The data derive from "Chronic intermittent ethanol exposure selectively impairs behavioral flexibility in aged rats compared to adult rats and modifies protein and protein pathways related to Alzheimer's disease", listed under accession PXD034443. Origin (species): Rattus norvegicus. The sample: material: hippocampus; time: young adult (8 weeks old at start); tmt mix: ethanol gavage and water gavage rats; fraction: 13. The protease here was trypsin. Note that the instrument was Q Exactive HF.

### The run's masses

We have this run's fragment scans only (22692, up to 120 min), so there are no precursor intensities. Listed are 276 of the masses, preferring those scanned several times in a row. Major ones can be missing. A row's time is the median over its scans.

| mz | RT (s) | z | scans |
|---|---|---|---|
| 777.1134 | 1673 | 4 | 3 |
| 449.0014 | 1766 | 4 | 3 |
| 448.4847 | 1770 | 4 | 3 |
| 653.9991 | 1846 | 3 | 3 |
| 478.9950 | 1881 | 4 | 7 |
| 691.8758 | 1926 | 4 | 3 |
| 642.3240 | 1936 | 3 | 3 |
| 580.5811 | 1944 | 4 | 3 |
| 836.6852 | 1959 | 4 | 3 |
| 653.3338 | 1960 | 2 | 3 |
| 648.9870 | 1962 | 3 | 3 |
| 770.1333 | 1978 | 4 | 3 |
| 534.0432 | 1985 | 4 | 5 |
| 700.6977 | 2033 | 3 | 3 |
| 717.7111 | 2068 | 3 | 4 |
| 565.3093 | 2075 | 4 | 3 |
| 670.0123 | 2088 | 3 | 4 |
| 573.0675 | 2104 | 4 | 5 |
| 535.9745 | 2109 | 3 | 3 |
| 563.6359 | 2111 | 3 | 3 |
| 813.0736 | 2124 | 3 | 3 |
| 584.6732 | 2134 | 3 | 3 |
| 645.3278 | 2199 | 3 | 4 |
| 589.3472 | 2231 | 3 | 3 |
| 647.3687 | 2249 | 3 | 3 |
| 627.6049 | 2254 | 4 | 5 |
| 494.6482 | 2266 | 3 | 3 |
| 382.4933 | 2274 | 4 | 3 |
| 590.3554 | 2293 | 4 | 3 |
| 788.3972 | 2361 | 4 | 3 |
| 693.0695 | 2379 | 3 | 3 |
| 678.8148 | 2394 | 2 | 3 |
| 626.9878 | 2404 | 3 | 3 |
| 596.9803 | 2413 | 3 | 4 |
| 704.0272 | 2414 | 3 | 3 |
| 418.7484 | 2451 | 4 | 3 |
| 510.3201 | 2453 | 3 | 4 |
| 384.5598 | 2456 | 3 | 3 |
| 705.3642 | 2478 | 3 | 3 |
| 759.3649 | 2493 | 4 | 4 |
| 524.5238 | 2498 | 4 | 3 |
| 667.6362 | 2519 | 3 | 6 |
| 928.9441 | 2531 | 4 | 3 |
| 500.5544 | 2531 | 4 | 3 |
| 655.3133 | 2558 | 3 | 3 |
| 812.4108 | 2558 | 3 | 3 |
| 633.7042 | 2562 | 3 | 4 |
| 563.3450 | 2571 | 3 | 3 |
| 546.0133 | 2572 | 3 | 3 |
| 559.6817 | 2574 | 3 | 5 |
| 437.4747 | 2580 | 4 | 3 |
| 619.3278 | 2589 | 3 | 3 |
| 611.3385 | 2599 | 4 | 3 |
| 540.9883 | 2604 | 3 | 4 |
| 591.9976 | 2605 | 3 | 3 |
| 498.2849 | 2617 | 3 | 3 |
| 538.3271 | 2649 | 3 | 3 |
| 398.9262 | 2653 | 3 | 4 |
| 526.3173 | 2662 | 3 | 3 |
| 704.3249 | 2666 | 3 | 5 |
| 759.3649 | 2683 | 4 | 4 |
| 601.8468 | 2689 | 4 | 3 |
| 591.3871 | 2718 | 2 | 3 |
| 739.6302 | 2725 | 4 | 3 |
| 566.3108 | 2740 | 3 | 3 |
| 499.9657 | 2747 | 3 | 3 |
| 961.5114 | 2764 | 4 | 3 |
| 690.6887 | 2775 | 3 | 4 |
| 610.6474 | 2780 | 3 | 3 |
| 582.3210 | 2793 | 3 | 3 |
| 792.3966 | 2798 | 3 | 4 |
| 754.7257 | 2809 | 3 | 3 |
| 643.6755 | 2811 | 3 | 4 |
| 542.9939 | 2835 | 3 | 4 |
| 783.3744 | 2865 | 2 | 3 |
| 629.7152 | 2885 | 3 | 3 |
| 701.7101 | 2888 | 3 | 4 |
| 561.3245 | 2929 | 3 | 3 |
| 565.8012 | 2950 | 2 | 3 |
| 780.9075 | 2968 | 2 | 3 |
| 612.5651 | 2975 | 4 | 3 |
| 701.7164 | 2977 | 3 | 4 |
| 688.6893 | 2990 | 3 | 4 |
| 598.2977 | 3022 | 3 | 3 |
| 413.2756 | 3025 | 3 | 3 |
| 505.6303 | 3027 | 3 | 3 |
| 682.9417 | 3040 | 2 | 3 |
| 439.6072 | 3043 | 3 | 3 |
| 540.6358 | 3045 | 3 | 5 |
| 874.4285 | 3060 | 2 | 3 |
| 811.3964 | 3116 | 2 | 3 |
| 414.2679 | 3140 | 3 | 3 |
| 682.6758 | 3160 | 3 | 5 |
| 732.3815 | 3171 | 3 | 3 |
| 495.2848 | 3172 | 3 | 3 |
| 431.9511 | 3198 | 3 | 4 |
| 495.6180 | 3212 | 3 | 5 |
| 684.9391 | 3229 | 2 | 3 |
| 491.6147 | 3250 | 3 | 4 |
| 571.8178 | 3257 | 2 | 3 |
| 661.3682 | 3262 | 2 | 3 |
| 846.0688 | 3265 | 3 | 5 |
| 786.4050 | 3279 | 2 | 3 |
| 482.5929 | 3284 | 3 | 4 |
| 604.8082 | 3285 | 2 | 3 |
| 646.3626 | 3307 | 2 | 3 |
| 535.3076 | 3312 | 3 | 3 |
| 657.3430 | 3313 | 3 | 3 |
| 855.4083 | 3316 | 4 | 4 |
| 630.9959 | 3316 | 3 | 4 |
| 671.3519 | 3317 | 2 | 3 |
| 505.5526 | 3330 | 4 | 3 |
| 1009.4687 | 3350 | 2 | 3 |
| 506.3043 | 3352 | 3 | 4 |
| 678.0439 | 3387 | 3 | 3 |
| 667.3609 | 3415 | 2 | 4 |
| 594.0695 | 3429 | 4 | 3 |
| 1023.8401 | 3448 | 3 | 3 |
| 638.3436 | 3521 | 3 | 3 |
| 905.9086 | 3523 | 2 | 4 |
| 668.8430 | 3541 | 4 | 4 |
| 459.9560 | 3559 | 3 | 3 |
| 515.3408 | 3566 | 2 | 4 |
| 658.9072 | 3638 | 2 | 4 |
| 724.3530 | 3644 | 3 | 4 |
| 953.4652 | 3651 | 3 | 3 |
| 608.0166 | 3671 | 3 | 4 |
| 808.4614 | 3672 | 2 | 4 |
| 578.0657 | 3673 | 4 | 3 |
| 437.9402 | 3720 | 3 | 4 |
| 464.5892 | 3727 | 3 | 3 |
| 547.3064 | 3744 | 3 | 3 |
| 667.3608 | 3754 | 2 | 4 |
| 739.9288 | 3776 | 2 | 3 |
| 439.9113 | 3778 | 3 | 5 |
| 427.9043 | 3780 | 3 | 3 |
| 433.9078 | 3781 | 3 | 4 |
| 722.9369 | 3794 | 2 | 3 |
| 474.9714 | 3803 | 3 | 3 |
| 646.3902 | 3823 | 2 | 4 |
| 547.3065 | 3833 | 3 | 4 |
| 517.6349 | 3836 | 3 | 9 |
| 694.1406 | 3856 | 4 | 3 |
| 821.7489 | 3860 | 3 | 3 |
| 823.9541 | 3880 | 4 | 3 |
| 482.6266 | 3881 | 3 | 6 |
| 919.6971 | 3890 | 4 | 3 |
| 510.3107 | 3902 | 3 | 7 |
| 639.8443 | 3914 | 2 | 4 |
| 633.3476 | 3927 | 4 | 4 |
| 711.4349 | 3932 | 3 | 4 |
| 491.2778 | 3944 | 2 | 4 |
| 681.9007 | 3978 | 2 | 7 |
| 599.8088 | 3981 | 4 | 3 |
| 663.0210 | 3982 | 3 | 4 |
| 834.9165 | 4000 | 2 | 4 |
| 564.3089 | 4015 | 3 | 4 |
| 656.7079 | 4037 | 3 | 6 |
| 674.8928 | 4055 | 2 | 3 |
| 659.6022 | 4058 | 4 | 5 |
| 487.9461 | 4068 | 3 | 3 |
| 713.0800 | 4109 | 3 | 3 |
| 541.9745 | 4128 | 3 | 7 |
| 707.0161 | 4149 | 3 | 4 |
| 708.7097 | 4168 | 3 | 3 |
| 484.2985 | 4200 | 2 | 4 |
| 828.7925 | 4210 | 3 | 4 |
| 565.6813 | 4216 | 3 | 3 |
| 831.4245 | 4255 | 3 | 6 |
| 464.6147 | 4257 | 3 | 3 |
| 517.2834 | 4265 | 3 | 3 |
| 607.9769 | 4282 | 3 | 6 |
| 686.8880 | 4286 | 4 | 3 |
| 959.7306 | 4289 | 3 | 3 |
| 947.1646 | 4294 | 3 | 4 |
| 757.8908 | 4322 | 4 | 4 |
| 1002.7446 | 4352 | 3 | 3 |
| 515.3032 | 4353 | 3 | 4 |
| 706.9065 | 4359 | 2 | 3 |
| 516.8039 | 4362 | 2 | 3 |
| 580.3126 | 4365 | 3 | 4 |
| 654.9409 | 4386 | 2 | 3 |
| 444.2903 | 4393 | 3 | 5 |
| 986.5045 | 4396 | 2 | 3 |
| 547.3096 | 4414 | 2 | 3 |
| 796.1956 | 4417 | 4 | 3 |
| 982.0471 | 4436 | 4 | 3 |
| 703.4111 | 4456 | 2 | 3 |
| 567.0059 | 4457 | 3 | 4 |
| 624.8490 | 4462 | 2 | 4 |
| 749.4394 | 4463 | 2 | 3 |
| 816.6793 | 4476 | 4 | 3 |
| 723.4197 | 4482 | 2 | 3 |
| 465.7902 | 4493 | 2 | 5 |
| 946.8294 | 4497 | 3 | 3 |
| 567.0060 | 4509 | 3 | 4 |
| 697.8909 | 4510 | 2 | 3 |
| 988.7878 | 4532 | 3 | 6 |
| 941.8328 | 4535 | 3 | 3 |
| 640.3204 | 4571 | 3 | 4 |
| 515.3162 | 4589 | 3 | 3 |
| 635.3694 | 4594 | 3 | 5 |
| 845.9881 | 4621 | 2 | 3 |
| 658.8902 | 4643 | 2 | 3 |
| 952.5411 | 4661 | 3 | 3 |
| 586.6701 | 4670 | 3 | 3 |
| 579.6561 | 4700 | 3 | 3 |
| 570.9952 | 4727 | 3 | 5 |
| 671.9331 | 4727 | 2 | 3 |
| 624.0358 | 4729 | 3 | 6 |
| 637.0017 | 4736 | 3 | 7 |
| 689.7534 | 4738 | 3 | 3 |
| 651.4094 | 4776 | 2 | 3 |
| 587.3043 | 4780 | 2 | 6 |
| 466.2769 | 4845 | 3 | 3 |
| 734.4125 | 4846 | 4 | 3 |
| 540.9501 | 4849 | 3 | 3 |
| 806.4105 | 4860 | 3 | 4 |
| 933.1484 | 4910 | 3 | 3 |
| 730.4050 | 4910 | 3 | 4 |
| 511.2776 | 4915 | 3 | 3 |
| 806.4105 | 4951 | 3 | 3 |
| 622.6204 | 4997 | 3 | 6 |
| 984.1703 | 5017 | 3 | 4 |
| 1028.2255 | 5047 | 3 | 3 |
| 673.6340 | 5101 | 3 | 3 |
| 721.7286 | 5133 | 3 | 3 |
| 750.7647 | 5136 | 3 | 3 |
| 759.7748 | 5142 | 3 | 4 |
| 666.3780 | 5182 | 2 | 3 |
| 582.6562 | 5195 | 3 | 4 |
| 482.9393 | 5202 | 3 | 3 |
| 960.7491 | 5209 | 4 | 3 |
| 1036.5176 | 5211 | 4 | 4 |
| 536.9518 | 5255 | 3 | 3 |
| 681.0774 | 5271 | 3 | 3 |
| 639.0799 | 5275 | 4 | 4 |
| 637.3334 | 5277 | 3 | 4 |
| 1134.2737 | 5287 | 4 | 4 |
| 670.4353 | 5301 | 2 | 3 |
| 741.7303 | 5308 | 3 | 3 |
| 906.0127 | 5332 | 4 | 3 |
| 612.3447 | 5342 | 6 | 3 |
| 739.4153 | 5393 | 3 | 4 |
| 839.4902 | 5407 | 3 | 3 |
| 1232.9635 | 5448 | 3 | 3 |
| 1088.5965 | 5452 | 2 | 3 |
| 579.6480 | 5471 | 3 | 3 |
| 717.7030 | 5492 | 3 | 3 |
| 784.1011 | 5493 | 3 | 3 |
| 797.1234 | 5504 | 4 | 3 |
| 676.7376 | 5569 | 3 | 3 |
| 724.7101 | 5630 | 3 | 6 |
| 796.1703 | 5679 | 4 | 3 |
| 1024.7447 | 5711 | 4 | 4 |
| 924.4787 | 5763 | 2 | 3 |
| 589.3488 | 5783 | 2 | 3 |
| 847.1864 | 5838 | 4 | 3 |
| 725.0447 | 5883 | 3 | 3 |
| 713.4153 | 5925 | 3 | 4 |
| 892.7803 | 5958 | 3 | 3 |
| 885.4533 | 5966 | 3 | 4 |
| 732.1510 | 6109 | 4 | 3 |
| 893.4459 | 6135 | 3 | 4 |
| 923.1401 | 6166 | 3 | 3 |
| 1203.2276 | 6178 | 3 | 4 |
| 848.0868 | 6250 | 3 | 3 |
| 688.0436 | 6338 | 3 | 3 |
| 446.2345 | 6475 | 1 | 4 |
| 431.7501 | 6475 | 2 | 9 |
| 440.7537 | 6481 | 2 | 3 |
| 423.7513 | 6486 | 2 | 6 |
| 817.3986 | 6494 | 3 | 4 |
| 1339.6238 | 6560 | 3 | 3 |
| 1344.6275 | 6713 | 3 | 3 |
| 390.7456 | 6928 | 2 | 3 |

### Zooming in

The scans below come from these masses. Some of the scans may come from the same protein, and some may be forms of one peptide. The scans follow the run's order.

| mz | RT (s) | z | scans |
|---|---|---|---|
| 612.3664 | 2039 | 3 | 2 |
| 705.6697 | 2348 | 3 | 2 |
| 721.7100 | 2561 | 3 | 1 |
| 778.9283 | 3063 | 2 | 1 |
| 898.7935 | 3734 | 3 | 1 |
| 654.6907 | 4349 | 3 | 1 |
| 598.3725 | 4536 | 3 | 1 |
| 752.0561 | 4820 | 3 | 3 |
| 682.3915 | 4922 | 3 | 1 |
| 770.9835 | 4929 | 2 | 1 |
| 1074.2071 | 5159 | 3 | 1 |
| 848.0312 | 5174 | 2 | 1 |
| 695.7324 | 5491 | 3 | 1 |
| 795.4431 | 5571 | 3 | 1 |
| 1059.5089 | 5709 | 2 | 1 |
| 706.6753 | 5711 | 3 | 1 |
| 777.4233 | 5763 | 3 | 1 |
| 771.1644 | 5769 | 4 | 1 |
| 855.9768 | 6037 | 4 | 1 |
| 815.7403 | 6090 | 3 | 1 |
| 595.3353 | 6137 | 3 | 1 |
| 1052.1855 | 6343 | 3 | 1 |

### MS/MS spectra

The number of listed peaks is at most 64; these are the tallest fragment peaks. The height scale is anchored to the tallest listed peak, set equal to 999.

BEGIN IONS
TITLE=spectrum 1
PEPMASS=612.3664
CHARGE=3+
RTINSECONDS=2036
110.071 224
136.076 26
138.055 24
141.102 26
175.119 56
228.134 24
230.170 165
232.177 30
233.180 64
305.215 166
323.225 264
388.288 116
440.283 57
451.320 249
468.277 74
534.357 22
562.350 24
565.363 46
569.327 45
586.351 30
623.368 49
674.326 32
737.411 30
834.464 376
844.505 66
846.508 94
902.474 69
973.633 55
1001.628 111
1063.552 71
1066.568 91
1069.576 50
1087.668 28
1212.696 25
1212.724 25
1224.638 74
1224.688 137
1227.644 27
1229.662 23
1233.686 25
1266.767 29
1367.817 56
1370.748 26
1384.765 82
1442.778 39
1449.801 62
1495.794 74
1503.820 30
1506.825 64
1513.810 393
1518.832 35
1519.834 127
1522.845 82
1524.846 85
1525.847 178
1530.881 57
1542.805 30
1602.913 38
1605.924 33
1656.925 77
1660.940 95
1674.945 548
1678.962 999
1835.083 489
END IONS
Fragment assignments:
136.076 imm Y
305.215 tag ion
440.283 a1
451.320 y1
468.277 b1
569.327 b2
623.368 y3
737.411 y4
834.464 y5
973.633 a3
1001.628 b3
1212.724 b5
1266.767 y6
1367.817 y7
1384.765 b7
1835.083 precursor
Match: [TMTpro]-YTK[TMTpro]PNGDK[TMTpro]
ID confidence: confident, 99%
Could also be: none in contention
Source protein: Protein O-GlcNAcase (Oga, Q8VIJ5)

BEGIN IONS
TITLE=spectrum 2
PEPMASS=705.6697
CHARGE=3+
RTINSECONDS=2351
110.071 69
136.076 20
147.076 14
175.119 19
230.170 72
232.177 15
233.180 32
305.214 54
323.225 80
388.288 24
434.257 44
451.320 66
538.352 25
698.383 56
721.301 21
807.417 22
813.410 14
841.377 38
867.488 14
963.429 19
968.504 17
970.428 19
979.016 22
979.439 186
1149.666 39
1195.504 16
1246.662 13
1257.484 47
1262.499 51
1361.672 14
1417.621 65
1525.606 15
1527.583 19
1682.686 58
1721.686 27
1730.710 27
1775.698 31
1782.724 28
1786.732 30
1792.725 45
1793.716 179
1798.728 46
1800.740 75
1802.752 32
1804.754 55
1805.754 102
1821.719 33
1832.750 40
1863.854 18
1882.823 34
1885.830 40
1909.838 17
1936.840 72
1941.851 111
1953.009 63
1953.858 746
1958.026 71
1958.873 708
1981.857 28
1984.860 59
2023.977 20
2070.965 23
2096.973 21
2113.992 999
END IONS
Fragment assignments:
305.214 tag ion
434.257 b1
451.320 y1
538.352 y2
698.383 y3
807.417 b5
813.410 y4
841.377 y12²⁺
1195.504 y7
1417.621 b10
Match: [TMTpro]-ETTGNIAC[Carbamidomethyl]EDC[Carbamidomethyl]SK[TMTpro] + a sodium ion in place of a proton (+21.982 Da) (site open)
ID confidence: tentative, 40%
Could also be: none in contention
Source protein: Voltage-dependent calcium channel subunit alpha-2/delta-3 (Cacna2d3, Q8CFG5), if the peptide is right

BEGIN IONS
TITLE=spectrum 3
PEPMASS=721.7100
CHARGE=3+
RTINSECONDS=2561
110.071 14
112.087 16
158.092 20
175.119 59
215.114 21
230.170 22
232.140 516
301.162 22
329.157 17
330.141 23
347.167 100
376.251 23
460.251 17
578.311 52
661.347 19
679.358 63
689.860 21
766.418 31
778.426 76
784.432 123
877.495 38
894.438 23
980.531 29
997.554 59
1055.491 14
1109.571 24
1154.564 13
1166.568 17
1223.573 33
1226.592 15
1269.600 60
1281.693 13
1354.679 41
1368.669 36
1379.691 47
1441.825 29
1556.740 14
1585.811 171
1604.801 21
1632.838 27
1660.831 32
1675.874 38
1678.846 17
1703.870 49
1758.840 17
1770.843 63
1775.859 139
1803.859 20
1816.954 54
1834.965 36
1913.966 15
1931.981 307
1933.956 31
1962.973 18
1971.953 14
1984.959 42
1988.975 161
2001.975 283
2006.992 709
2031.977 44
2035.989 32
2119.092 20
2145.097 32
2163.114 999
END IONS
Fragment assignments:
112.087 imm R-NH3
158.092 y1-NH3
175.119 y1
215.114 y2-NH3
232.140 y2
329.157 y3-H2O
330.141 y3-NH3
347.167 y3
376.251 b1
460.251 y4
578.311 b3
661.347 b4-H2O
679.358 b4
778.426 b5
784.432 y7
877.495 b6
894.438 y16²⁺
980.531 y9-NH3
997.554 y9
1109.571 y10-NH3
1166.568 b8
1269.600 y11-NH3
1368.669 y12-NH3
1379.691 b10
1585.811 y14
1604.801 b12
1675.874 a13
1703.870 b13
1770.843 y16-NH3
1816.954 b14
1913.966 b15-H2O
1931.981 b15
2163.114 precursor
Match: [TMTpro]-ASDTVVC[Carbamidomethyl]EGRPQVLN[Deamidated]GR
ID confidence: confident, 99%
Could also be: none in contention
Source protein: Membrane-associated phosphatidylinositol transfer protein 1 (Pitpnm1, Q5U2N3)

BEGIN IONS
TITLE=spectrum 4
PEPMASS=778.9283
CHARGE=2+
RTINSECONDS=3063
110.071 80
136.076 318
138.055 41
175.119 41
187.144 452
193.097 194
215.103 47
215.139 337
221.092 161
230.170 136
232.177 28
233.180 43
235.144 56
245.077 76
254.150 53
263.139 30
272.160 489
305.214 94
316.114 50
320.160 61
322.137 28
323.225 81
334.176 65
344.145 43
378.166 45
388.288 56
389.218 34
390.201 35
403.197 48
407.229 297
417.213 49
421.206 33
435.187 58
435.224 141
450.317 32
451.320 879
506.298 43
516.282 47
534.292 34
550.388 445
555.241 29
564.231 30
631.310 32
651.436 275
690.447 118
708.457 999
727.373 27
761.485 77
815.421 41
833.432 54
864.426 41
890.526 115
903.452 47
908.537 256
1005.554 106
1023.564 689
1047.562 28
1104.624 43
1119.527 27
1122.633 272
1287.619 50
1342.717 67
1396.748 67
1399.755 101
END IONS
Fragment assignments:
136.076 imm Y
187.144 a2
193.097 internal GY-CO
215.103 internal VD
215.139 b2
221.092 internal GY
235.144 internal YV-CO
245.077 internal DE
254.150 b3-H2O
263.139 internal YV
272.160 b3
305.214 tag ion
316.114 internal DEA
320.160 internal GYV
334.176 internal LGY
344.145 internal VDE
378.166 internal YVD
407.229 a4
417.213 b4-H2O
435.187 internal GYVD
435.224 b4
451.320 y1
506.298 a5
516.282 b5-H2O
534.292 b5
550.388 y2
631.310 b6-H2O
651.436 y3
690.447 y4-H2O
708.457 y4
761.485 y5-H2O
890.526 y6-H2O
908.537 y6
1005.554 y7-H2O
1023.564 y7
1104.624 y8-H2O
1122.633 y8
1342.717 y10
Match: TLGYVDEAGTVK[TMTpro]
ID confidence: confident, 99%
Could also be: none in contention
Source protein: SKI2 subunit of superkiller complex (Skic2, A0ABK0KVJ4)

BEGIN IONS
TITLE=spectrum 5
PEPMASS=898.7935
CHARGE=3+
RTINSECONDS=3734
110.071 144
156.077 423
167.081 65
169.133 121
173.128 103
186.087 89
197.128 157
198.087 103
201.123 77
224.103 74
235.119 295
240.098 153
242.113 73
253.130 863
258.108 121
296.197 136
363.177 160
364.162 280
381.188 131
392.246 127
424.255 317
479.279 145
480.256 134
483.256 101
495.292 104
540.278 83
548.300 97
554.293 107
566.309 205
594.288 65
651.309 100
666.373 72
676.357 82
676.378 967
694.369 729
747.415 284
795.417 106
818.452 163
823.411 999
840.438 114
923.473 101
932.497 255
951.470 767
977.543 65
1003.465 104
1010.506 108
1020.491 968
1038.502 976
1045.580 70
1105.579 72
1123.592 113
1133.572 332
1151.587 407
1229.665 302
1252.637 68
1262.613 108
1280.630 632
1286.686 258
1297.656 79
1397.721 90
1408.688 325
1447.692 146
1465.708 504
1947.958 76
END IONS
Fragment assignments:
110.071 imm H
156.077 y1
169.133 internal PV-CO
173.128 internal SL-CO
186.087 internal QG
197.128 internal PV
201.123 internal SL
224.103 internal GPS-H2O
235.119 y2-H2O
240.098 internal QE-H2O
242.113 internal GPS
253.130 y2
258.108 internal QE
296.197 internal PVV
363.177 y3-H2O
364.162 y3-NH3
381.188 y3
392.246 b1
424.255 internal PVVQ
479.279 b2
480.256 y4
483.256 internal PSLNA
548.300 b3-H2O
554.293 internal PSLNAA
566.309 b3
666.373 a4
676.357 b4-H2O
676.378 y6
694.369 b4
747.415 y7
795.417 a5
818.452 y8
823.411 b5
923.473 a6
932.497 y9
951.470 b6
1010.506 a7
1020.491 b7-H2O
1038.502 b7
1045.580 y10
1123.592 a8
1133.572 b8-H2O
1151.587 b8
1229.665 y12
1252.637 a9
1262.613 b9-H2O
1280.630 b9
1286.686 y13
1397.721 y14-NH3
1408.688 b10
1447.692 b11-H2O
1465.708 b11
1947.958 b16
Match: [TMTpro]-SSSQEQSLEQGPSLNAAPVVQPH
ID confidence: confident, 99%
Could also be: none in contention
Source protein: ARFGEF family member 3 (Arfgef3, A0A8I5ZMK5)

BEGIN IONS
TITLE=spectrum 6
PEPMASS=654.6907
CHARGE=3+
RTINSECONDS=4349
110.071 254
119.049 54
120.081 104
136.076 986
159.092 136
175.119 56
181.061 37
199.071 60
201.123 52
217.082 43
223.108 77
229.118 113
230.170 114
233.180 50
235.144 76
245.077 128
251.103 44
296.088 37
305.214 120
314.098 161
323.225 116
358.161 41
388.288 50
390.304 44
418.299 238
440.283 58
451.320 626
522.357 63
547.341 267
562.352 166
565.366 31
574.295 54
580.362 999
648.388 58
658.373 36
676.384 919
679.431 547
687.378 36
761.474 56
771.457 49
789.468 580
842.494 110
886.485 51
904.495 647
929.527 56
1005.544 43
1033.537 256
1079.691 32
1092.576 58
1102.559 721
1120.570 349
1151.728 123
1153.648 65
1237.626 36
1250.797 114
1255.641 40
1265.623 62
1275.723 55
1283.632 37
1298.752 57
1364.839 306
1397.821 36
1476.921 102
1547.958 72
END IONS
Fragment assignments:
136.076 imm Y
199.071 internal ES-H2O
201.123 internal LD-CO
217.082 internal ES
223.108 internal SY-CO
229.118 internal LD
245.077 internal DE
251.103 internal SY
305.214 tag ion
358.161 internal ELD
390.304 a1
418.299 b1
451.320 y1
547.341 b2
562.352 y2-H2O
580.362 y2
648.388 a3
658.373 b3-H2O
676.384 b3
679.431 y3
761.474 a4
771.457 b4-H2O
789.468 b4
842.494 y4
886.485 b5-H2O
904.495 b5
929.527 y5
1005.544 a6
1033.537 b6
1092.576 a7
1102.559 b7-H2O
1120.570 b7
1255.641 a8
1265.623 b8-H2O
1283.632 b8
Match: [TMTpro]-LEELDESYVEK[TMTpro]
ID confidence: confident, 99%
Could also be: none in contention
Source protein: Exportin-6 (Xpo6, A6I931)

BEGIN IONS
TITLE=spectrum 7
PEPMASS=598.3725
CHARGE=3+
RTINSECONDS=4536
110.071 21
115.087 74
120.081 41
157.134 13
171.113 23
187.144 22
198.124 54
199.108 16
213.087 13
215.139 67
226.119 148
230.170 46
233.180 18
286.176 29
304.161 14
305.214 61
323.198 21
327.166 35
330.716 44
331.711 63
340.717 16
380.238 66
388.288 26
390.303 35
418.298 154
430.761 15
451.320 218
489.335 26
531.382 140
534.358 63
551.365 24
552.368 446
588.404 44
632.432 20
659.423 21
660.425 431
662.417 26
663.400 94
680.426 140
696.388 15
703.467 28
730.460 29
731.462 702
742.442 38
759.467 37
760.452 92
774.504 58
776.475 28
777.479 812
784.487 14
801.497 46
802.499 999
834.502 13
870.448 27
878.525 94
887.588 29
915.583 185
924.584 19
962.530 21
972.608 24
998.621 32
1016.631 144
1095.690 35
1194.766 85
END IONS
Fragment assignments:
171.113 internal TP-CO
187.144 internal IT-CO
198.124 internal PQ-CO
199.108 internal TP
215.139 internal IT
226.119 internal PQ
286.176 internal AIT
305.214 tag ion
327.166 internal TPQ
331.711 y3-H2O²⁺
340.717 y3²⁺
380.238 y4-H2O²⁺
390.303 a1
418.298 b1
430.761 y5-H2O²⁺
451.320 y1
531.382 b2
534.358 y2-H2O
552.368 y2
632.432 a3
660.425 b3
662.417 y3-H2O
663.400 y3-NH3
680.426 y3
703.467 a4
731.462 b4
759.467 y4-H2O
760.452 y4-NH3
774.504 a5
777.479 y4
784.487 b5-H2O
802.499 b5
878.525 y5
887.588 a6
915.583 b6
998.621 b7-H2O
1016.631 b7
Match: [TMTpro]-LLEAAITPQTK[TMTpro]
ID confidence: confident, 99%
Could also be: none in contention
Source protein: Cystathionine gamma-lyase (Cth, P18757)

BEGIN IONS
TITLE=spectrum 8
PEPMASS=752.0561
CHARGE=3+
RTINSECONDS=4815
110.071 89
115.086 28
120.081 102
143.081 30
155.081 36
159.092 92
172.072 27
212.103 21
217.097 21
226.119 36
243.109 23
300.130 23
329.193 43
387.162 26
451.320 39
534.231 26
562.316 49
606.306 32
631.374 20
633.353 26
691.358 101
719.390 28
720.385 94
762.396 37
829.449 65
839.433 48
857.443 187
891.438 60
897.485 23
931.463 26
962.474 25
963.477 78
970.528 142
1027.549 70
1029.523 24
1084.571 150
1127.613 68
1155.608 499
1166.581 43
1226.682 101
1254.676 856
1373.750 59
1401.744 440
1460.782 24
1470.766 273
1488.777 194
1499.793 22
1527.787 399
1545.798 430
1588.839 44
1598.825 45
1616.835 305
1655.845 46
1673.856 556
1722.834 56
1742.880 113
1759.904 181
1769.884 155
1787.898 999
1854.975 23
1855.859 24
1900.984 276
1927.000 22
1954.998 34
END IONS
Fragment assignments:
329.193 y3
606.306 b3
719.390 b4
829.449 b5-H2O
839.433 y8-NH3
Match: [TMTpro]-EGDIQSTVTYDLALDPGR
ID confidence: tentative, 60%
Could also be: none in contention
Source protein: Integrin subunit alpha D (Itgam, A0A0G2K4L8), if the peptide is right
Another precursor seems to contribute: [TMTpro]-DAAEAEAWMGEQELHMMGQEK[TMTpro] (4+), giving y1 451.320, b3 562.316, b4 691.358, b5 762.396, b6 891.438, b7 962.474

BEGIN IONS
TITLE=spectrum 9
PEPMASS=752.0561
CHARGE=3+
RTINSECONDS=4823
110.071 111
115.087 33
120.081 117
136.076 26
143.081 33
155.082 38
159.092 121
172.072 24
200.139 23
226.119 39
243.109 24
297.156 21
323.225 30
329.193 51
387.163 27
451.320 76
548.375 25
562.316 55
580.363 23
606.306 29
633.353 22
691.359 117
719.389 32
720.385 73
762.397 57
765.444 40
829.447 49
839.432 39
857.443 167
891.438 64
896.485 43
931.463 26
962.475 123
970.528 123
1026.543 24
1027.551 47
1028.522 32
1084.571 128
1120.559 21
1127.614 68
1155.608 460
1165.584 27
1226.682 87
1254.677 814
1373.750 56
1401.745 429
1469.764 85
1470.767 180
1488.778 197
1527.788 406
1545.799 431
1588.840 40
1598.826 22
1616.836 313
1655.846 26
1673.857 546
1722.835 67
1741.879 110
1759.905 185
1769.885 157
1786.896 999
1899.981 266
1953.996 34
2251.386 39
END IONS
Fragment assignments:
136.076 imm Y
329.193 y3
606.306 b3
719.389 b4
829.447 b5-H2O
839.432 y8-NH3
1120.559 y10
Match: [TMTpro]-EGDIQSTVTYDLALDPGR
ID confidence: tentative, 60%
Could also be: none in contention
Source protein: Integrin subunit alpha D (Itgam, A0A0G2K4L8), if the peptide is right
Another precursor seems to contribute: [TMTpro]-DAAEAEAWMGEQELHMMGQEK[TMTpro] (4+), giving y1 451.320, b3 562.316, y2 580.363, b4 691.359, b5 762.397, y4 765.444, b6 891.438, y5 896.485, b7 962.475

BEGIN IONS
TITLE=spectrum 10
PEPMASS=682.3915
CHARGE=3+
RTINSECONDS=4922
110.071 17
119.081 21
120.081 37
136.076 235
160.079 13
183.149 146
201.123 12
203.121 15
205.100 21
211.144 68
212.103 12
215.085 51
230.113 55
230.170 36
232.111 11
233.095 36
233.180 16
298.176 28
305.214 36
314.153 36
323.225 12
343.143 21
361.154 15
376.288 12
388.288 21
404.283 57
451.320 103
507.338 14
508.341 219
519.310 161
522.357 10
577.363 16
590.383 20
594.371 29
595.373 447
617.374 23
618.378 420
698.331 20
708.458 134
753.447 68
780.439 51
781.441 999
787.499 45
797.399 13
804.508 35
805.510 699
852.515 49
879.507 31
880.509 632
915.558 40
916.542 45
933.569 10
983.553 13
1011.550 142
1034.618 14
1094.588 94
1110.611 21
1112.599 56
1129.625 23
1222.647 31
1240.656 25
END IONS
Fragment assignments:
136.076 imm Y
183.149 internal PL-CO
201.123 internal LS
205.100 internal MT-CO
211.144 internal PL
212.103 internal TQ-H2O
215.085 internal MT-H2O
230.113 internal TQ
233.095 internal MT
298.176 internal PLS
305.214 tag ion
343.143 internal MTQ-H2O
361.154 internal MTQ
376.288 a1
404.283 b1
451.320 y1
508.341 y2
519.310 b2
577.363 y3-H2O
590.383 a3
595.373 y3
618.378 b3
708.458 y4
753.447 a4
781.441 b4
787.499 y5-H2O
805.510 y5
852.515 a5
880.509 b5
915.558 y6-H2O
916.542 y6-NH3
933.569 y6
983.553 a6
1011.550 b6
1034.618 y7
1094.588 b7-H2O
1112.599 b7
1222.647 b8-H2O
1240.656 b8
Match: [TMTpro]-VDVYVMTQPLSGK[TMTpro]
ID confidence: confident, 99%
Could also be: none in contention
Source protein: Membrane-associated phosphatidylinositol transfer protein 1 (Pitpnm1, Q5U2N3)

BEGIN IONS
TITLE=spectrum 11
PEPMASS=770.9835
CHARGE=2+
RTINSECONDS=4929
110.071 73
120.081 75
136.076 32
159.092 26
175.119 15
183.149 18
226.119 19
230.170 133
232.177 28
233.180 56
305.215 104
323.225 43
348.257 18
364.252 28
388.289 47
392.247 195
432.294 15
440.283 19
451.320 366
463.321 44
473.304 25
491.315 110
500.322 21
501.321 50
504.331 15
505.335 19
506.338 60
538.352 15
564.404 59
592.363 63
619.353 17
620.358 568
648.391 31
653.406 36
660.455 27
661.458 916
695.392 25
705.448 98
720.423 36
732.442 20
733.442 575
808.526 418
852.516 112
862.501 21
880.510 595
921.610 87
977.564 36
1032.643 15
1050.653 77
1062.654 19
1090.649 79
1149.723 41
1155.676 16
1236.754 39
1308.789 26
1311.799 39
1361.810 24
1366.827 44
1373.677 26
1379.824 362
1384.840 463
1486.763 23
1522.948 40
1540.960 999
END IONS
Fragment assignments:
120.081 imm F
305.215 tag ion
364.252 a1
392.247 b1
451.320 y1
463.321 a2
473.304 b2-H2O
491.315 b2
564.404 y2
592.363 a3
620.358 b3
661.458 y3
705.448 a4
733.442 b4
808.526 y4
852.516 a5
862.501 b5-H2O
880.510 b5
921.610 y5
977.564 b6
1032.643 y6-H2O
1050.653 y6
1062.654 a7
1090.649 b7
1149.723 y7
1540.960 precursor
Match: [TMTpro]-SVEIFPLK[TMTpro]
ID confidence: confident, 99%
Could also be: none in contention
Source protein: Family with sequence similarity 171, member A1 (Fam171a1, A0ABK0M7I5)

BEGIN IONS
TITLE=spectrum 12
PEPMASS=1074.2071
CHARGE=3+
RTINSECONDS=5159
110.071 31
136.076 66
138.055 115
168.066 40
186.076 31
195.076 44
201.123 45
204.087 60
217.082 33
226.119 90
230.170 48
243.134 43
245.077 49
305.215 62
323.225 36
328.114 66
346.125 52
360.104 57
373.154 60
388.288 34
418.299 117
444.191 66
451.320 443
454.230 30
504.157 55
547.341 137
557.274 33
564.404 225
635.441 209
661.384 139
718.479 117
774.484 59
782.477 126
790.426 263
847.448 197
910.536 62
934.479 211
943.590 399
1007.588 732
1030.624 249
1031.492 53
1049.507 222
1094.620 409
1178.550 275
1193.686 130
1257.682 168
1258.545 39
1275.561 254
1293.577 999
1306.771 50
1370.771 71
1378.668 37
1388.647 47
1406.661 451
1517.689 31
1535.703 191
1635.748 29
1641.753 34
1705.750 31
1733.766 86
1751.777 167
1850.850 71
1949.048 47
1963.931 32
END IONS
Fragment assignments:
136.076 imm Y
217.082 internal TD
226.119 internal PQ
243.134 internal IE
245.077 internal DE
305.215 tag ion
328.114 internal ETD-H2O
346.125 internal ETD
360.104 internal DED
373.154 internal PQM[Oxidation]
418.299 b1
444.191 internal PQM[Oxidation]A
451.320 y1
547.341 b2
557.274 internal PQM[Oxidation]AL
564.404 y2
635.441 y3
661.384 b3
718.479 y4-CH4SO
782.477 y4
790.426 b4
847.448 b5
910.536 y5
934.479 b6
943.590 y6-CH4SO
1007.588 y6
1030.624 y7-CH4SO
1031.492 b7-H2O
1049.507 b7
1094.620 y7
1178.550 b8
1193.686 y8-CH4SO
1257.682 y8
1275.561 b9-H2O
1293.577 b9
1306.771 y9-CH4SO
1370.771 y9
1378.668 a10
1388.647 b10-H2O
1406.661 b10
1517.689 b11-H2O
1535.703 b11
1733.766 b13-H2O
1751.777 b13
1850.850 b14
1963.931 b15
Match: [TMTpro]-LENEGSDEDIETDVLYSPQM[Oxidation]ALK[TMTpro]
ID confidence: confident, 99%
Could also be: none in contention
Source protein: Protein O-GlcNAcase (Oga, Q8VIJ5)

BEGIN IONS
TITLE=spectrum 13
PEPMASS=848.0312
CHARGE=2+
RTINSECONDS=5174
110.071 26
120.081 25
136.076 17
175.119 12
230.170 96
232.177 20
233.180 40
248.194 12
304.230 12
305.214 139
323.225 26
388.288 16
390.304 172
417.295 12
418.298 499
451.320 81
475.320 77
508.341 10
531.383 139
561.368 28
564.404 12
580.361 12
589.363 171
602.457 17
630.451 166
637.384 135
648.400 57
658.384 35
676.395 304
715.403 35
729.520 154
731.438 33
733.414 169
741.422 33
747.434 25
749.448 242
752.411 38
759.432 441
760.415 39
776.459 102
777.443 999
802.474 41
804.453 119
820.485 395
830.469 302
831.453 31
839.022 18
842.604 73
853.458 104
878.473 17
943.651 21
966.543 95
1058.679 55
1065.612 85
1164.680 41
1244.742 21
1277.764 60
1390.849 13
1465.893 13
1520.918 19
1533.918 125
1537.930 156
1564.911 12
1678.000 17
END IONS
Fragment assignments:
305.214 tag ion
390.304 a1
418.298 b1
451.320 y1
531.383 b2
580.361 y2
602.457 a3
630.451 b3
637.384 y3
729.520 b4
752.411 y4
839.022 precursor-H2O²⁺
842.604 b5
853.458 y5
943.651 b6
966.543 y6
1058.679 b7
1065.612 y7
1164.680 y8
1244.742 b9
1277.764 y9
Match: [TMTpro]-ILVVITDGEK[TMTpro]
ID confidence: confident, 99%
Could also be: none in contention
Source protein: Integrin subunit alpha D (Itgam, A0A0G2K4L8)

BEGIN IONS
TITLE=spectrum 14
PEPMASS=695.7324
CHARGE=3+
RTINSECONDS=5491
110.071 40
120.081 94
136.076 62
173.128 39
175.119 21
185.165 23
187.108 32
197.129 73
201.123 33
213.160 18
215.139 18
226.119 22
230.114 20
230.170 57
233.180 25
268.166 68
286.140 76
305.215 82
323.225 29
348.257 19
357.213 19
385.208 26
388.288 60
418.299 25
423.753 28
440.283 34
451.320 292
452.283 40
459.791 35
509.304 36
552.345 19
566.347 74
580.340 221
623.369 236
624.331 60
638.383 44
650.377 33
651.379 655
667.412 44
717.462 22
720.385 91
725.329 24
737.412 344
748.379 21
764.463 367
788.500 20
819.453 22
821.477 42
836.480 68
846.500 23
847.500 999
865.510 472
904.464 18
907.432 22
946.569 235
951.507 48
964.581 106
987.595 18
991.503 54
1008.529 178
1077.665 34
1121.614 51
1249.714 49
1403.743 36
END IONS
Fragment assignments:
120.081 imm F
173.128 internal TV-CO
185.165 internal VL-CO
197.129 internal LT-H2O
201.123 internal TV
213.160 internal VL
215.139 internal LT
286.140 internal LGD
305.215 tag ion
357.213 internal AALT
385.208 internal VLGD
451.320 y1
452.283 b1
509.304 b2
552.345 a3
566.347 y2
580.340 b3
623.369 y3
651.379 b4
720.385 y4-NH3
737.412 y4
764.463 b5
819.453 y5-NH3
836.480 y5
847.500 b6-H2O
865.510 b6
946.569 b7-H2O
951.507 y6
964.581 b7
991.503 y7-NH3
1008.529 y7
1077.665 b8
1121.614 y8
1249.714 b10
Match: [TMTpro]-FGAALTVLGDVNGDK[TMTpro]
ID confidence: confident, 99%
Could also be: none in contention
Source protein: Integrin subunit alpha D (Itgam, A0A0G2K4L8)

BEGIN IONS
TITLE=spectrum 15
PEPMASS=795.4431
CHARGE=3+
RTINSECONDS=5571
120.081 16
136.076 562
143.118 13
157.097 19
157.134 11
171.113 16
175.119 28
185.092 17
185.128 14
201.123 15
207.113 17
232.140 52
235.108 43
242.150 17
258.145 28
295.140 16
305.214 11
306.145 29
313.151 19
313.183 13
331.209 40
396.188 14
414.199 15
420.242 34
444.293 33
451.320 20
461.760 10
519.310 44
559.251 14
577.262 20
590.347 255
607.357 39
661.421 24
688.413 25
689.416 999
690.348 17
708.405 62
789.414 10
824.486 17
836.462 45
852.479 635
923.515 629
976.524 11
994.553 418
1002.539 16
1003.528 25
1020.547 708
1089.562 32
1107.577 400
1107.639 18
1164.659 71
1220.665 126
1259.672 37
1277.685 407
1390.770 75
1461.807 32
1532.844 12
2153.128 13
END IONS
Fragment assignments:
136.076 imm Y
143.118 internal VA-CO
157.097 internal VG
157.134 internal AL-CO
171.113 internal VA
175.119 y1
185.092 internal SP
185.128 internal AL
201.123 internal LS
207.113 internal YA-CO
232.140 y2
235.108 internal YA
242.150 internal ALG
258.145 internal GLS
295.140 internal PSQ-H2O
305.214 tag ion
306.145 internal YAA
313.151 internal PSQ
331.209 y3
414.199 internal PSQT
420.242 b1
444.293 y4
519.310 b2
577.262 internal PSQTY
590.347 b3
607.357 y5
661.421 a4
689.416 b4
690.348 internal PSQTYI
708.405 y6
824.486 a5
836.462 y7
852.479 b5
923.515 b6
994.553 b7
1002.539 y9-H2O
1003.528 y9-NH3
1020.547 y9
1089.562 y10-H2O
1107.577 y10
1107.639 b8
1164.659 b9
1220.665 y11
1259.672 y12-H2O
1277.685 y12
1390.770 y13
1532.844 y15
Match: [TMTpro]-DVAVYAALGLSPSQTYIVGR
ID confidence: confident, 99%
Could also be: none in contention
Source protein: Membrane-associated phosphatidylinositol transfer protein 1 (Pitpnm1, Q5U2N3)

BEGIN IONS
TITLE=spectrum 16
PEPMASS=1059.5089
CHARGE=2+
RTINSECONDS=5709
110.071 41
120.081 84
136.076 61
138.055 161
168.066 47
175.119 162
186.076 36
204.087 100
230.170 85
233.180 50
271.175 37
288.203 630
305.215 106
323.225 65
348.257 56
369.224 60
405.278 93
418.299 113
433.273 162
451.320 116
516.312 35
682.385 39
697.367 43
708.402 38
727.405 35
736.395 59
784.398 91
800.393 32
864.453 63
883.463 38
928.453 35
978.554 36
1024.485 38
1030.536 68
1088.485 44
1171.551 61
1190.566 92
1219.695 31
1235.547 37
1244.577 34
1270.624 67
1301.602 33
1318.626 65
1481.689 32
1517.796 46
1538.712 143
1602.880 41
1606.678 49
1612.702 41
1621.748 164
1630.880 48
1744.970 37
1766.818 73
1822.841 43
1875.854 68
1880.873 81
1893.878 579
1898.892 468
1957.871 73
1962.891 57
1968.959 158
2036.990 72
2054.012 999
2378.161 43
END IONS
Fragment assignments:
120.081 imm F
136.076 imm Y
175.119 y1
271.175 y2-NH3
288.203 y2
305.215 tag ion
405.278 a1
433.273 b1
516.312 b2-CH4SO
697.367 y5
736.395 b4-CH4SO
784.398 y6
800.393 b4
864.453 b5-CH4SO
883.463 y7
928.453 b5
1024.485 b6-CH4SO
1030.536 y8
1088.485 b6
1171.551 b7-CH4SO
1190.566 y9
1235.547 b7
1270.624 b8-CH4SO
1301.602 y10-NH3
1318.626 y10
1481.689 y11
1538.712 y12
1621.748 y13-CH4SO
1766.818 b12-CH4SO
Match: [TMTpro]-QM[Oxidation]GYQC[Carbamidomethyl]FVSFFDLR
ID confidence: confident, 99%
Could also be: none in contention
Source protein: Eukaryotic translation initiation factor 3 subunit I (Eif3i, B0BNA7)

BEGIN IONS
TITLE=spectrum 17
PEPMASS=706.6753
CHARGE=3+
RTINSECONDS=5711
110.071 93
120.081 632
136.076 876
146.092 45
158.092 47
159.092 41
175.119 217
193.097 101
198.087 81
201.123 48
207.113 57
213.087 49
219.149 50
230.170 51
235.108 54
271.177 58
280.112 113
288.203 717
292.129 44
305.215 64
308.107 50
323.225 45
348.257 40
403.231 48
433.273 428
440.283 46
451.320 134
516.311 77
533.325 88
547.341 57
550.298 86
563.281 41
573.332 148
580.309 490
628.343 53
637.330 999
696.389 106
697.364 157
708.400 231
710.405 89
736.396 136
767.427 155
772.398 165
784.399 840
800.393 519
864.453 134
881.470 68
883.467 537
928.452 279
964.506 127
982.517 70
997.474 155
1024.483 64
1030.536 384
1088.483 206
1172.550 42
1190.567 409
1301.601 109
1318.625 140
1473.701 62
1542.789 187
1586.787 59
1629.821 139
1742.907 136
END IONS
Same neutral mass as scan 16, in a different charge state and at about the same time. Shared peaks include scan 16's y1, y2, y5, y6, y7, y8, y9 and y10.
Fragment assignments:
120.081 imm F
136.076 imm Y
158.092 y1-NH3
175.119 y1
207.113 internal SF-CO
235.108 internal SF
271.177 y2-NH3
280.112 internal C[Carbamidomethyl]F-CO
288.203 y2
292.129 internal YQ
305.215 tag ion
308.107 internal C[Carbamidomethyl]F
403.231 y3
433.273 b1
516.311 b2-CH4SO
550.298 y4
563.281 b2-NH3
573.332 b3-CH4SO
580.309 b2
637.330 b3
697.364 y5
736.396 b4-CH4SO
772.398 a4
784.399 y6
800.393 b4
864.453 b5-CH4SO
883.467 y7
928.452 b5
1024.483 b6-CH4SO
1030.536 y8
1088.483 b6
1172.550 y9-H2O
1190.567 y9
1301.601 y10-NH3
1318.625 y10
Match: [TMTpro]-QM[Oxidation]GYQC[Carbamidomethyl]FVSFFDLR
ID confidence: confident, 99%
Could also be: none in contention
Source protein: Eukaryotic translation initiation factor 3 subunit I (Eif3i, B0BNA7)

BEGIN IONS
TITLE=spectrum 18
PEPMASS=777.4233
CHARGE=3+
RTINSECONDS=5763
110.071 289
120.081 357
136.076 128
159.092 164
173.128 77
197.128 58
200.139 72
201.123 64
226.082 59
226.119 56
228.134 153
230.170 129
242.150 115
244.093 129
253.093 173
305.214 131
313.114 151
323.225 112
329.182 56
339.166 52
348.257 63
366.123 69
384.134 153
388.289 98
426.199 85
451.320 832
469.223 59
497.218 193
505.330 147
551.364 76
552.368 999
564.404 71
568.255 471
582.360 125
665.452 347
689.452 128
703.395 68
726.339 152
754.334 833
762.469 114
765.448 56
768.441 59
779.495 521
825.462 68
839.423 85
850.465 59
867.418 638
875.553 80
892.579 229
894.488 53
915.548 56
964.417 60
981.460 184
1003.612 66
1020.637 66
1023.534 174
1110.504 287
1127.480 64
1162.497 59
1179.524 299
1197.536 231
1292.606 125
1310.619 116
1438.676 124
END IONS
Fragment assignments:
110.071 imm H
159.092 imm W
173.128 internal SL-CO
200.139 internal IN-CO
201.123 internal SL
226.082 internal NE-H2O
228.134 internal IN
242.150 internal LQ
244.093 internal NE
253.093 b2
305.214 tag ion
329.182 internal SLQ
366.123 b3-H2O
384.134 b3
451.320 y1
469.223 a4
497.218 b4
552.368 y2
568.255 b5
665.452 y3
726.339 a6
754.334 b6
762.469 y4-NH3
779.495 y4
839.423 a7
867.418 b7
875.553 y5-NH3
892.579 y5
981.460 b8
1003.612 y6-NH3
1020.637 y6
1110.504 b9
1179.524 b10-H2O
1197.536 b10
1292.606 b11-H2O
1310.619 b11
1438.676 b12
Match: HDMLAWINESLQLNLTK[TMTpro]
ID confidence: confident, 99%
Could also be: none in contention
Source protein: Microtubule-associated protein RP/EB family member 1 (Mapre1, Q66HR2)

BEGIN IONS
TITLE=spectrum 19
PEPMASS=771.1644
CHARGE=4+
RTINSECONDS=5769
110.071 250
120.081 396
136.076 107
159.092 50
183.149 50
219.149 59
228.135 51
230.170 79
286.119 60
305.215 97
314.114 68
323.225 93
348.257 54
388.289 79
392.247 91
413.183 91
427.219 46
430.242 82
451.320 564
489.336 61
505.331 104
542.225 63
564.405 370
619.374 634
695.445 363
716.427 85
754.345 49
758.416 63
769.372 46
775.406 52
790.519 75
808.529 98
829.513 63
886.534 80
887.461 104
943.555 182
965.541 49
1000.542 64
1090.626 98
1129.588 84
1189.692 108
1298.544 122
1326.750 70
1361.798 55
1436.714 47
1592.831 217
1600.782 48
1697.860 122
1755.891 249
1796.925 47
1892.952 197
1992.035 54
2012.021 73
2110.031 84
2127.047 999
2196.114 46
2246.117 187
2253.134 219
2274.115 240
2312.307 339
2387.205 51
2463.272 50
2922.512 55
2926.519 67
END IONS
Fragment assignments:
110.071 imm H
120.081 imm F
136.076 imm Y
228.135 internal IN
305.215 tag ion
392.247 b1
451.320 y1
505.331 b2
564.405 y2
619.374 b3
695.445 y3
716.427 b4
790.519 y4-H2O
808.529 y4
829.513 b5
886.534 b6
943.555 b7
1090.626 b8
1189.692 b9
1326.750 b10
1592.831 y11
1697.860 b13
1755.891 y12
1796.925 b14
1892.952 y13
1992.035 y14
2012.021 b16
2110.031 b17-NH3
2127.047 b17
2196.114 y16
2246.117 a18
2253.134 y17
2274.115 b18
2387.205 b19
2463.272 y19
Match: [TMTpro]-SINPLGGFVHYGEVTNDFIMLK[TMTpro] + a sodium ion in place of a proton (+21.982 Da) (site open)
ID confidence: fairly confident, 90%
Could also be: none in contention
Source protein: Large ribosomal subunit protein uL3 (Rpl3, P21531)

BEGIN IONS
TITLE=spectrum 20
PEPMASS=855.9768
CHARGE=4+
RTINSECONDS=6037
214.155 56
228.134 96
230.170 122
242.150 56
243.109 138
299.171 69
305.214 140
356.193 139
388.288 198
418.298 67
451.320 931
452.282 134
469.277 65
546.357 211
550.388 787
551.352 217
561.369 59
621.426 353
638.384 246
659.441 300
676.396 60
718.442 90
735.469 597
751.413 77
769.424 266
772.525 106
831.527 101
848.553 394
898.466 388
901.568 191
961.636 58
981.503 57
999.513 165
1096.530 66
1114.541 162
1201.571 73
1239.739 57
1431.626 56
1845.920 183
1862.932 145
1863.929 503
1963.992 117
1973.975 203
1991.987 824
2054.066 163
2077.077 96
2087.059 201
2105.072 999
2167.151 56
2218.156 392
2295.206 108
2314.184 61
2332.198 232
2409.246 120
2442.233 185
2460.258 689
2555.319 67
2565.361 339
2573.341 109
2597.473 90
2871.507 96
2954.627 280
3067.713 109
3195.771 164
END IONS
Fragment assignments:
214.155 internal QL-CO
228.134 internal LN
242.150 internal QL
243.109 internal NQ
299.171 internal LNA
305.214 tag ion
356.193 internal LNQ
451.320 y1
452.282 b1
469.277 internal QLLN
550.388 y2
551.352 b2
561.369 internal K[TMTpro]Q
621.426 y3
638.384 b3
676.396 internal DK[TMTpro]Q
718.442 y4-NH3
735.469 y4
751.413 b4-H2O
769.424 b4
831.527 y5-NH3
848.553 y5
898.466 b5
961.636 y6
981.503 b6-H2O
999.513 b6
1096.530 b7-H2O
1114.541 b7
1201.571 b8
1431.626 b10
1845.920 b11-H2O
1863.929 b11
1963.992 a12
1973.975 b12-H2O
1991.987 b12
2077.077 a13
2087.059 b13-H2O
2105.072 b13
2218.156 b14
2314.184 b15-H2O
2332.198 b15
2442.233 b16-H2O
2460.258 b16
2555.319 b17-H2O
2573.341 b17
2871.507 b20
Match: [TMTpro]-FVSMETDSDDK[TMTpro]QLLNQILNAVK[TMTpro]
ID confidence: confident, 99%
Could also be: none in contention
Source protein: ARFGEF family member 3 (Arfgef3, A0A8I5ZMK5)

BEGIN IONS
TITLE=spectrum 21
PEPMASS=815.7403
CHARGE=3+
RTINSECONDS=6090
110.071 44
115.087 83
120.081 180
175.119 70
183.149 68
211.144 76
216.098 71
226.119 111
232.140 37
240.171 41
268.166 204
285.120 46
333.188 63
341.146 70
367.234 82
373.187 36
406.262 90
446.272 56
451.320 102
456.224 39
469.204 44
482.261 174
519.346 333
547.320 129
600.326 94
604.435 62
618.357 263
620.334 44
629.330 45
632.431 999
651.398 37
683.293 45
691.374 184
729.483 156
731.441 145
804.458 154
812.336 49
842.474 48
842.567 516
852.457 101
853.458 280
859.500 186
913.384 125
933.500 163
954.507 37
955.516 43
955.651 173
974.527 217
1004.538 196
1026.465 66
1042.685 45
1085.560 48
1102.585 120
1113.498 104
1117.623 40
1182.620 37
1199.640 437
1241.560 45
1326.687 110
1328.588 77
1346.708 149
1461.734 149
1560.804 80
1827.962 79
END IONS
Fragment assignments:
175.119 y1
620.334 b2
683.293 y5
691.374 b3
804.458 b4
812.336 y6
913.384 y7
933.500 b5
1004.538 b6
1026.465 y8
1113.498 y9
1117.623 b7
1241.560 y10
1328.588 y11
Match: [TMTpro]-WEALEALSQSLTEQYGC[Carbamidomethyl]R
ID confidence: confident, 99%
Could also be: none in contention
Source protein: Family with sequence similarity 98, member C (Fam98c, F1LQ27)

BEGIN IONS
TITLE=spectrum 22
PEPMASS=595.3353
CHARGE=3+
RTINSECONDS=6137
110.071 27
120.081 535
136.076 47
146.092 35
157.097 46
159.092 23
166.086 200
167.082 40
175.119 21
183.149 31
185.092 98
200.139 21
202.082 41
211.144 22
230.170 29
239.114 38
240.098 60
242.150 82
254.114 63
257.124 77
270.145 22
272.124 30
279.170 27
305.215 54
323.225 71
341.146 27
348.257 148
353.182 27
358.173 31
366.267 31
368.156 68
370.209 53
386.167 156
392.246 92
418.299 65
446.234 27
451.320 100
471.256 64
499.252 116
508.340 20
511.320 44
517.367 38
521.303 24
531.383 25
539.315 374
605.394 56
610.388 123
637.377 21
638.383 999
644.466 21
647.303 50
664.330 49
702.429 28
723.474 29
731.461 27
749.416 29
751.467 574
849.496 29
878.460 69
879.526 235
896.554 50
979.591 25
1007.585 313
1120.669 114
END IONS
Fragment assignments:
120.081 imm F
157.097 internal PS-CO
166.086 y1
167.082 internal PS-H2O
183.149 internal IP-CO
185.092 internal PS
202.082 internal SN
211.144 internal IP
242.150 internal IQ
254.114 internal PSS-H2O
257.124 internal QQ
272.124 internal PSS
279.170 y2
305.215 tag ion
370.209 internal IQQ
386.167 internal PSSN
392.246 b1
499.252 internal PSSNL
511.320 a2
521.303 b2-H2O
539.315 b2
610.388 a3
638.383 b3
647.303 y6-NH3
664.330 y6
723.474 a4
751.467 b4
879.526 b5
979.591 a6
1007.585 b6
1120.669 b7
Match: [TMTpro]-SFVIQQIPSSNLF
ID confidence: confident, 99%
Could also be: none in contention
Source protein: Voltage-dependent calcium channel subunit alpha-2/delta-3 (Cacna2d3, Q8CFG5)

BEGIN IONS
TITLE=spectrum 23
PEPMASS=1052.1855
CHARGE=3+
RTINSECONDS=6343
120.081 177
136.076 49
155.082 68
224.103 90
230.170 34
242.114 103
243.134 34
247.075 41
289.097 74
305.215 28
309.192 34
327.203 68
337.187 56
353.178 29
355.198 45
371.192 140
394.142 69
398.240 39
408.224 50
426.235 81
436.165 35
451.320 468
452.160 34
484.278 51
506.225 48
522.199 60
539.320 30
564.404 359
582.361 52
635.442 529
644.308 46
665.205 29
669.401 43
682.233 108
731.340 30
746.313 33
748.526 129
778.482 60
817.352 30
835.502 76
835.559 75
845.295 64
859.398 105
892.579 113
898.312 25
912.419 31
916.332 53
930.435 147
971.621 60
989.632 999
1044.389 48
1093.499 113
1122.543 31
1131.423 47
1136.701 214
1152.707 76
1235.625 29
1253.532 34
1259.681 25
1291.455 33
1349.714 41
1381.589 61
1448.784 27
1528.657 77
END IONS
Fragment assignments:
120.081 imm F
136.076 imm Y
155.082 internal PG
224.103 internal PGS-H2O
242.114 internal PGS
243.134 b2
247.075 internal MD
289.097 internal C[Carbamidomethyl]Q
305.215 tag ion
353.178 b3-H2O
355.198 internal PGSI
371.192 b3
394.142 internal FMD
426.235 internal PGSIA
436.165 internal C[Carbamidomethyl]QF
451.320 y1
452.160 internal YC[Carbamidomethyl]Q
484.278 b4
522.199 internal QFMD
539.320 internal PGSIAL
564.404 y2
635.442 y3
644.308 b5
731.340 b6
748.526 y4
835.559 y5
859.398 b8
892.579 y6
912.419 b9-H2O
930.435 b9
971.621 y7-H2O
989.632 y7
1093.499 b10
1136.701 y8
1253.532 b11
1381.589 b12
1528.657 b13
Match: IEQLC[Carbamidomethyl]SGAAYC[Carbamidomethyl]QFMDMLFPGSIALK[TMTpro]
ID confidence: confident, 99%
Could also be: none in contention
Source protein: Microtubule-associated protein RP/EB family member 1 (Mapre1, Q66HR2)

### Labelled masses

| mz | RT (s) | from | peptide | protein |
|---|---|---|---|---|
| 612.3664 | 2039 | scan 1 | [TMTpro]-YTK[TMTpro]PNGDK[TMTpro] | Oga |
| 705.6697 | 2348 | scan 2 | [TMTpro]-ETTGNIAC[Carbamidomethyl]EDC[Carbamidomethyl]SK[TMTpro] plus a sodium ion in place of a proton (+21.982 Da), site not determined (only a guess) | Cacna2d3, if the peptide is right |
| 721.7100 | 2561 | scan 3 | [TMTpro]-ASDTVVC[Carbamidomethyl]EGRPQVLN[Deamidated]GR | Pitpnm1 |
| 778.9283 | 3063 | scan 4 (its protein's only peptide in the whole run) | TLGYVDEAGTVK[TMTpro] | Skic2 (rests on one peptide) |
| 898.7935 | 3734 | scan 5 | [TMTpro]-SSSQEQSLEQGPSLNAAPVVQPH | Arfgef3 |
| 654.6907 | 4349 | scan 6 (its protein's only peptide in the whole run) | [TMTpro]-LEELDESYVEK[TMTpro] | Xpo6 (rests on one peptide) |
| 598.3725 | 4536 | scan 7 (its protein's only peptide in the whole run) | [TMTpro]-LLEAAITPQTK[TMTpro] | Cth (rests on one peptide) |
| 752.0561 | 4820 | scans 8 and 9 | [TMTpro]-EGDIQSTVTYDLALDPGR (uncertain) | Itgam, if the peptide is right |
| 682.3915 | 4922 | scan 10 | [TMTpro]-VDVYVMTQPLSGK[TMTpro] | Pitpnm1 |
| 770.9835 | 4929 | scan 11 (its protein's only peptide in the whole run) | [TMTpro]-SVEIFPLK[TMTpro] | Fam171a1 (rests on one peptide) |
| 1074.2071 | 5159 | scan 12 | [TMTpro]-LENEGSDEDIETDVLYSPQM[Oxidation]ALK[TMTpro] | Oga |
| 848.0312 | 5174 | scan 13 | [TMTpro]-ILVVITDGEK[TMTpro] | Itgam |
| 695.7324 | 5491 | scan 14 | [TMTpro]-FGAALTVLGDVNGDK[TMTpro] | Itgam |
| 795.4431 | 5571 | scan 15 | [TMTpro]-DVAVYAALGLSPSQTYIVGR | Pitpnm1 |
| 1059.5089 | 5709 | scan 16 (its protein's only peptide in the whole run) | [TMTpro]-QM[Oxidation]GYQC[Carbamidomethyl]FVSFFDLR | Eif3i (rests on one peptide) |
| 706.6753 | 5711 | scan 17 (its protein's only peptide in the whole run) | [TMTpro]-QM[Oxidation]GYQC[Carbamidomethyl]FVSFFDLR | Eif3i (rests on one peptide) |
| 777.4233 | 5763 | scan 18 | HDMLAWINESLQLNLTK[TMTpro] | Mapre1 |
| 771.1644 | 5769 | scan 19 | [TMTpro]-SINPLGGFVHYGEVTNDFIMLK[TMTpro] plus a sodium ion in place of a proton (+21.982 Da), site not determined | Rpl3 |
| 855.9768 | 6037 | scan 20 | [TMTpro]-FVSMETDSDDK[TMTpro]QLLNQILNAVK[TMTpro] | Arfgef3 |
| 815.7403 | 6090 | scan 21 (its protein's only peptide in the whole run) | [TMTpro]-WEALEALSQSLTEQYGC[Carbamidomethyl]R | Fam98c (rests on one peptide) |
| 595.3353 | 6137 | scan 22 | [TMTpro]-SFVIQQIPSSNLF | Cacna2d3 |
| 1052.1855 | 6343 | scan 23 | IEQLC[Carbamidomethyl]SGAAYC[Carbamidomethyl]QFMDMLFPGSIALK[TMTpro] | Mapre1 |

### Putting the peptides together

- Scans 1 and 12: 2 peptides of Protein O-GlcNAcase (Oga, Q8VIJ5). These scans cover residues 359-381 and 805-812 of its 916 residues.
- Scans 3, 10 and 15: 3 peptides of Membrane-associated phosphatidylinositol transfer protein 1 (Pitpnm1, Q5U2N3). These scans cover residues 920-936, 952-964 and 1126-1145 of its 1242 residues.
- Scans 5 and 20: 2 peptides of ARFGEF family member 3 (Arfgef3, A0A8I5ZMK5). These scans cover residues 81-102 and 1057-1079 of its 2171 residues.
- Scans 13 and 14: 2 peptides of Integrin subunit alpha D (Itgam, A0A0G2K4L8). These scans cover residues 252-261 and 521-535 of its 1152 residues. Scans 8 and 9 may belong here too.
- Scans 18 and 23: 2 peptides of Microtubule-associated protein RP/EB family member 1 (Mapre1, Q66HR2). These scans cover residues 18-59 of its 268 residues.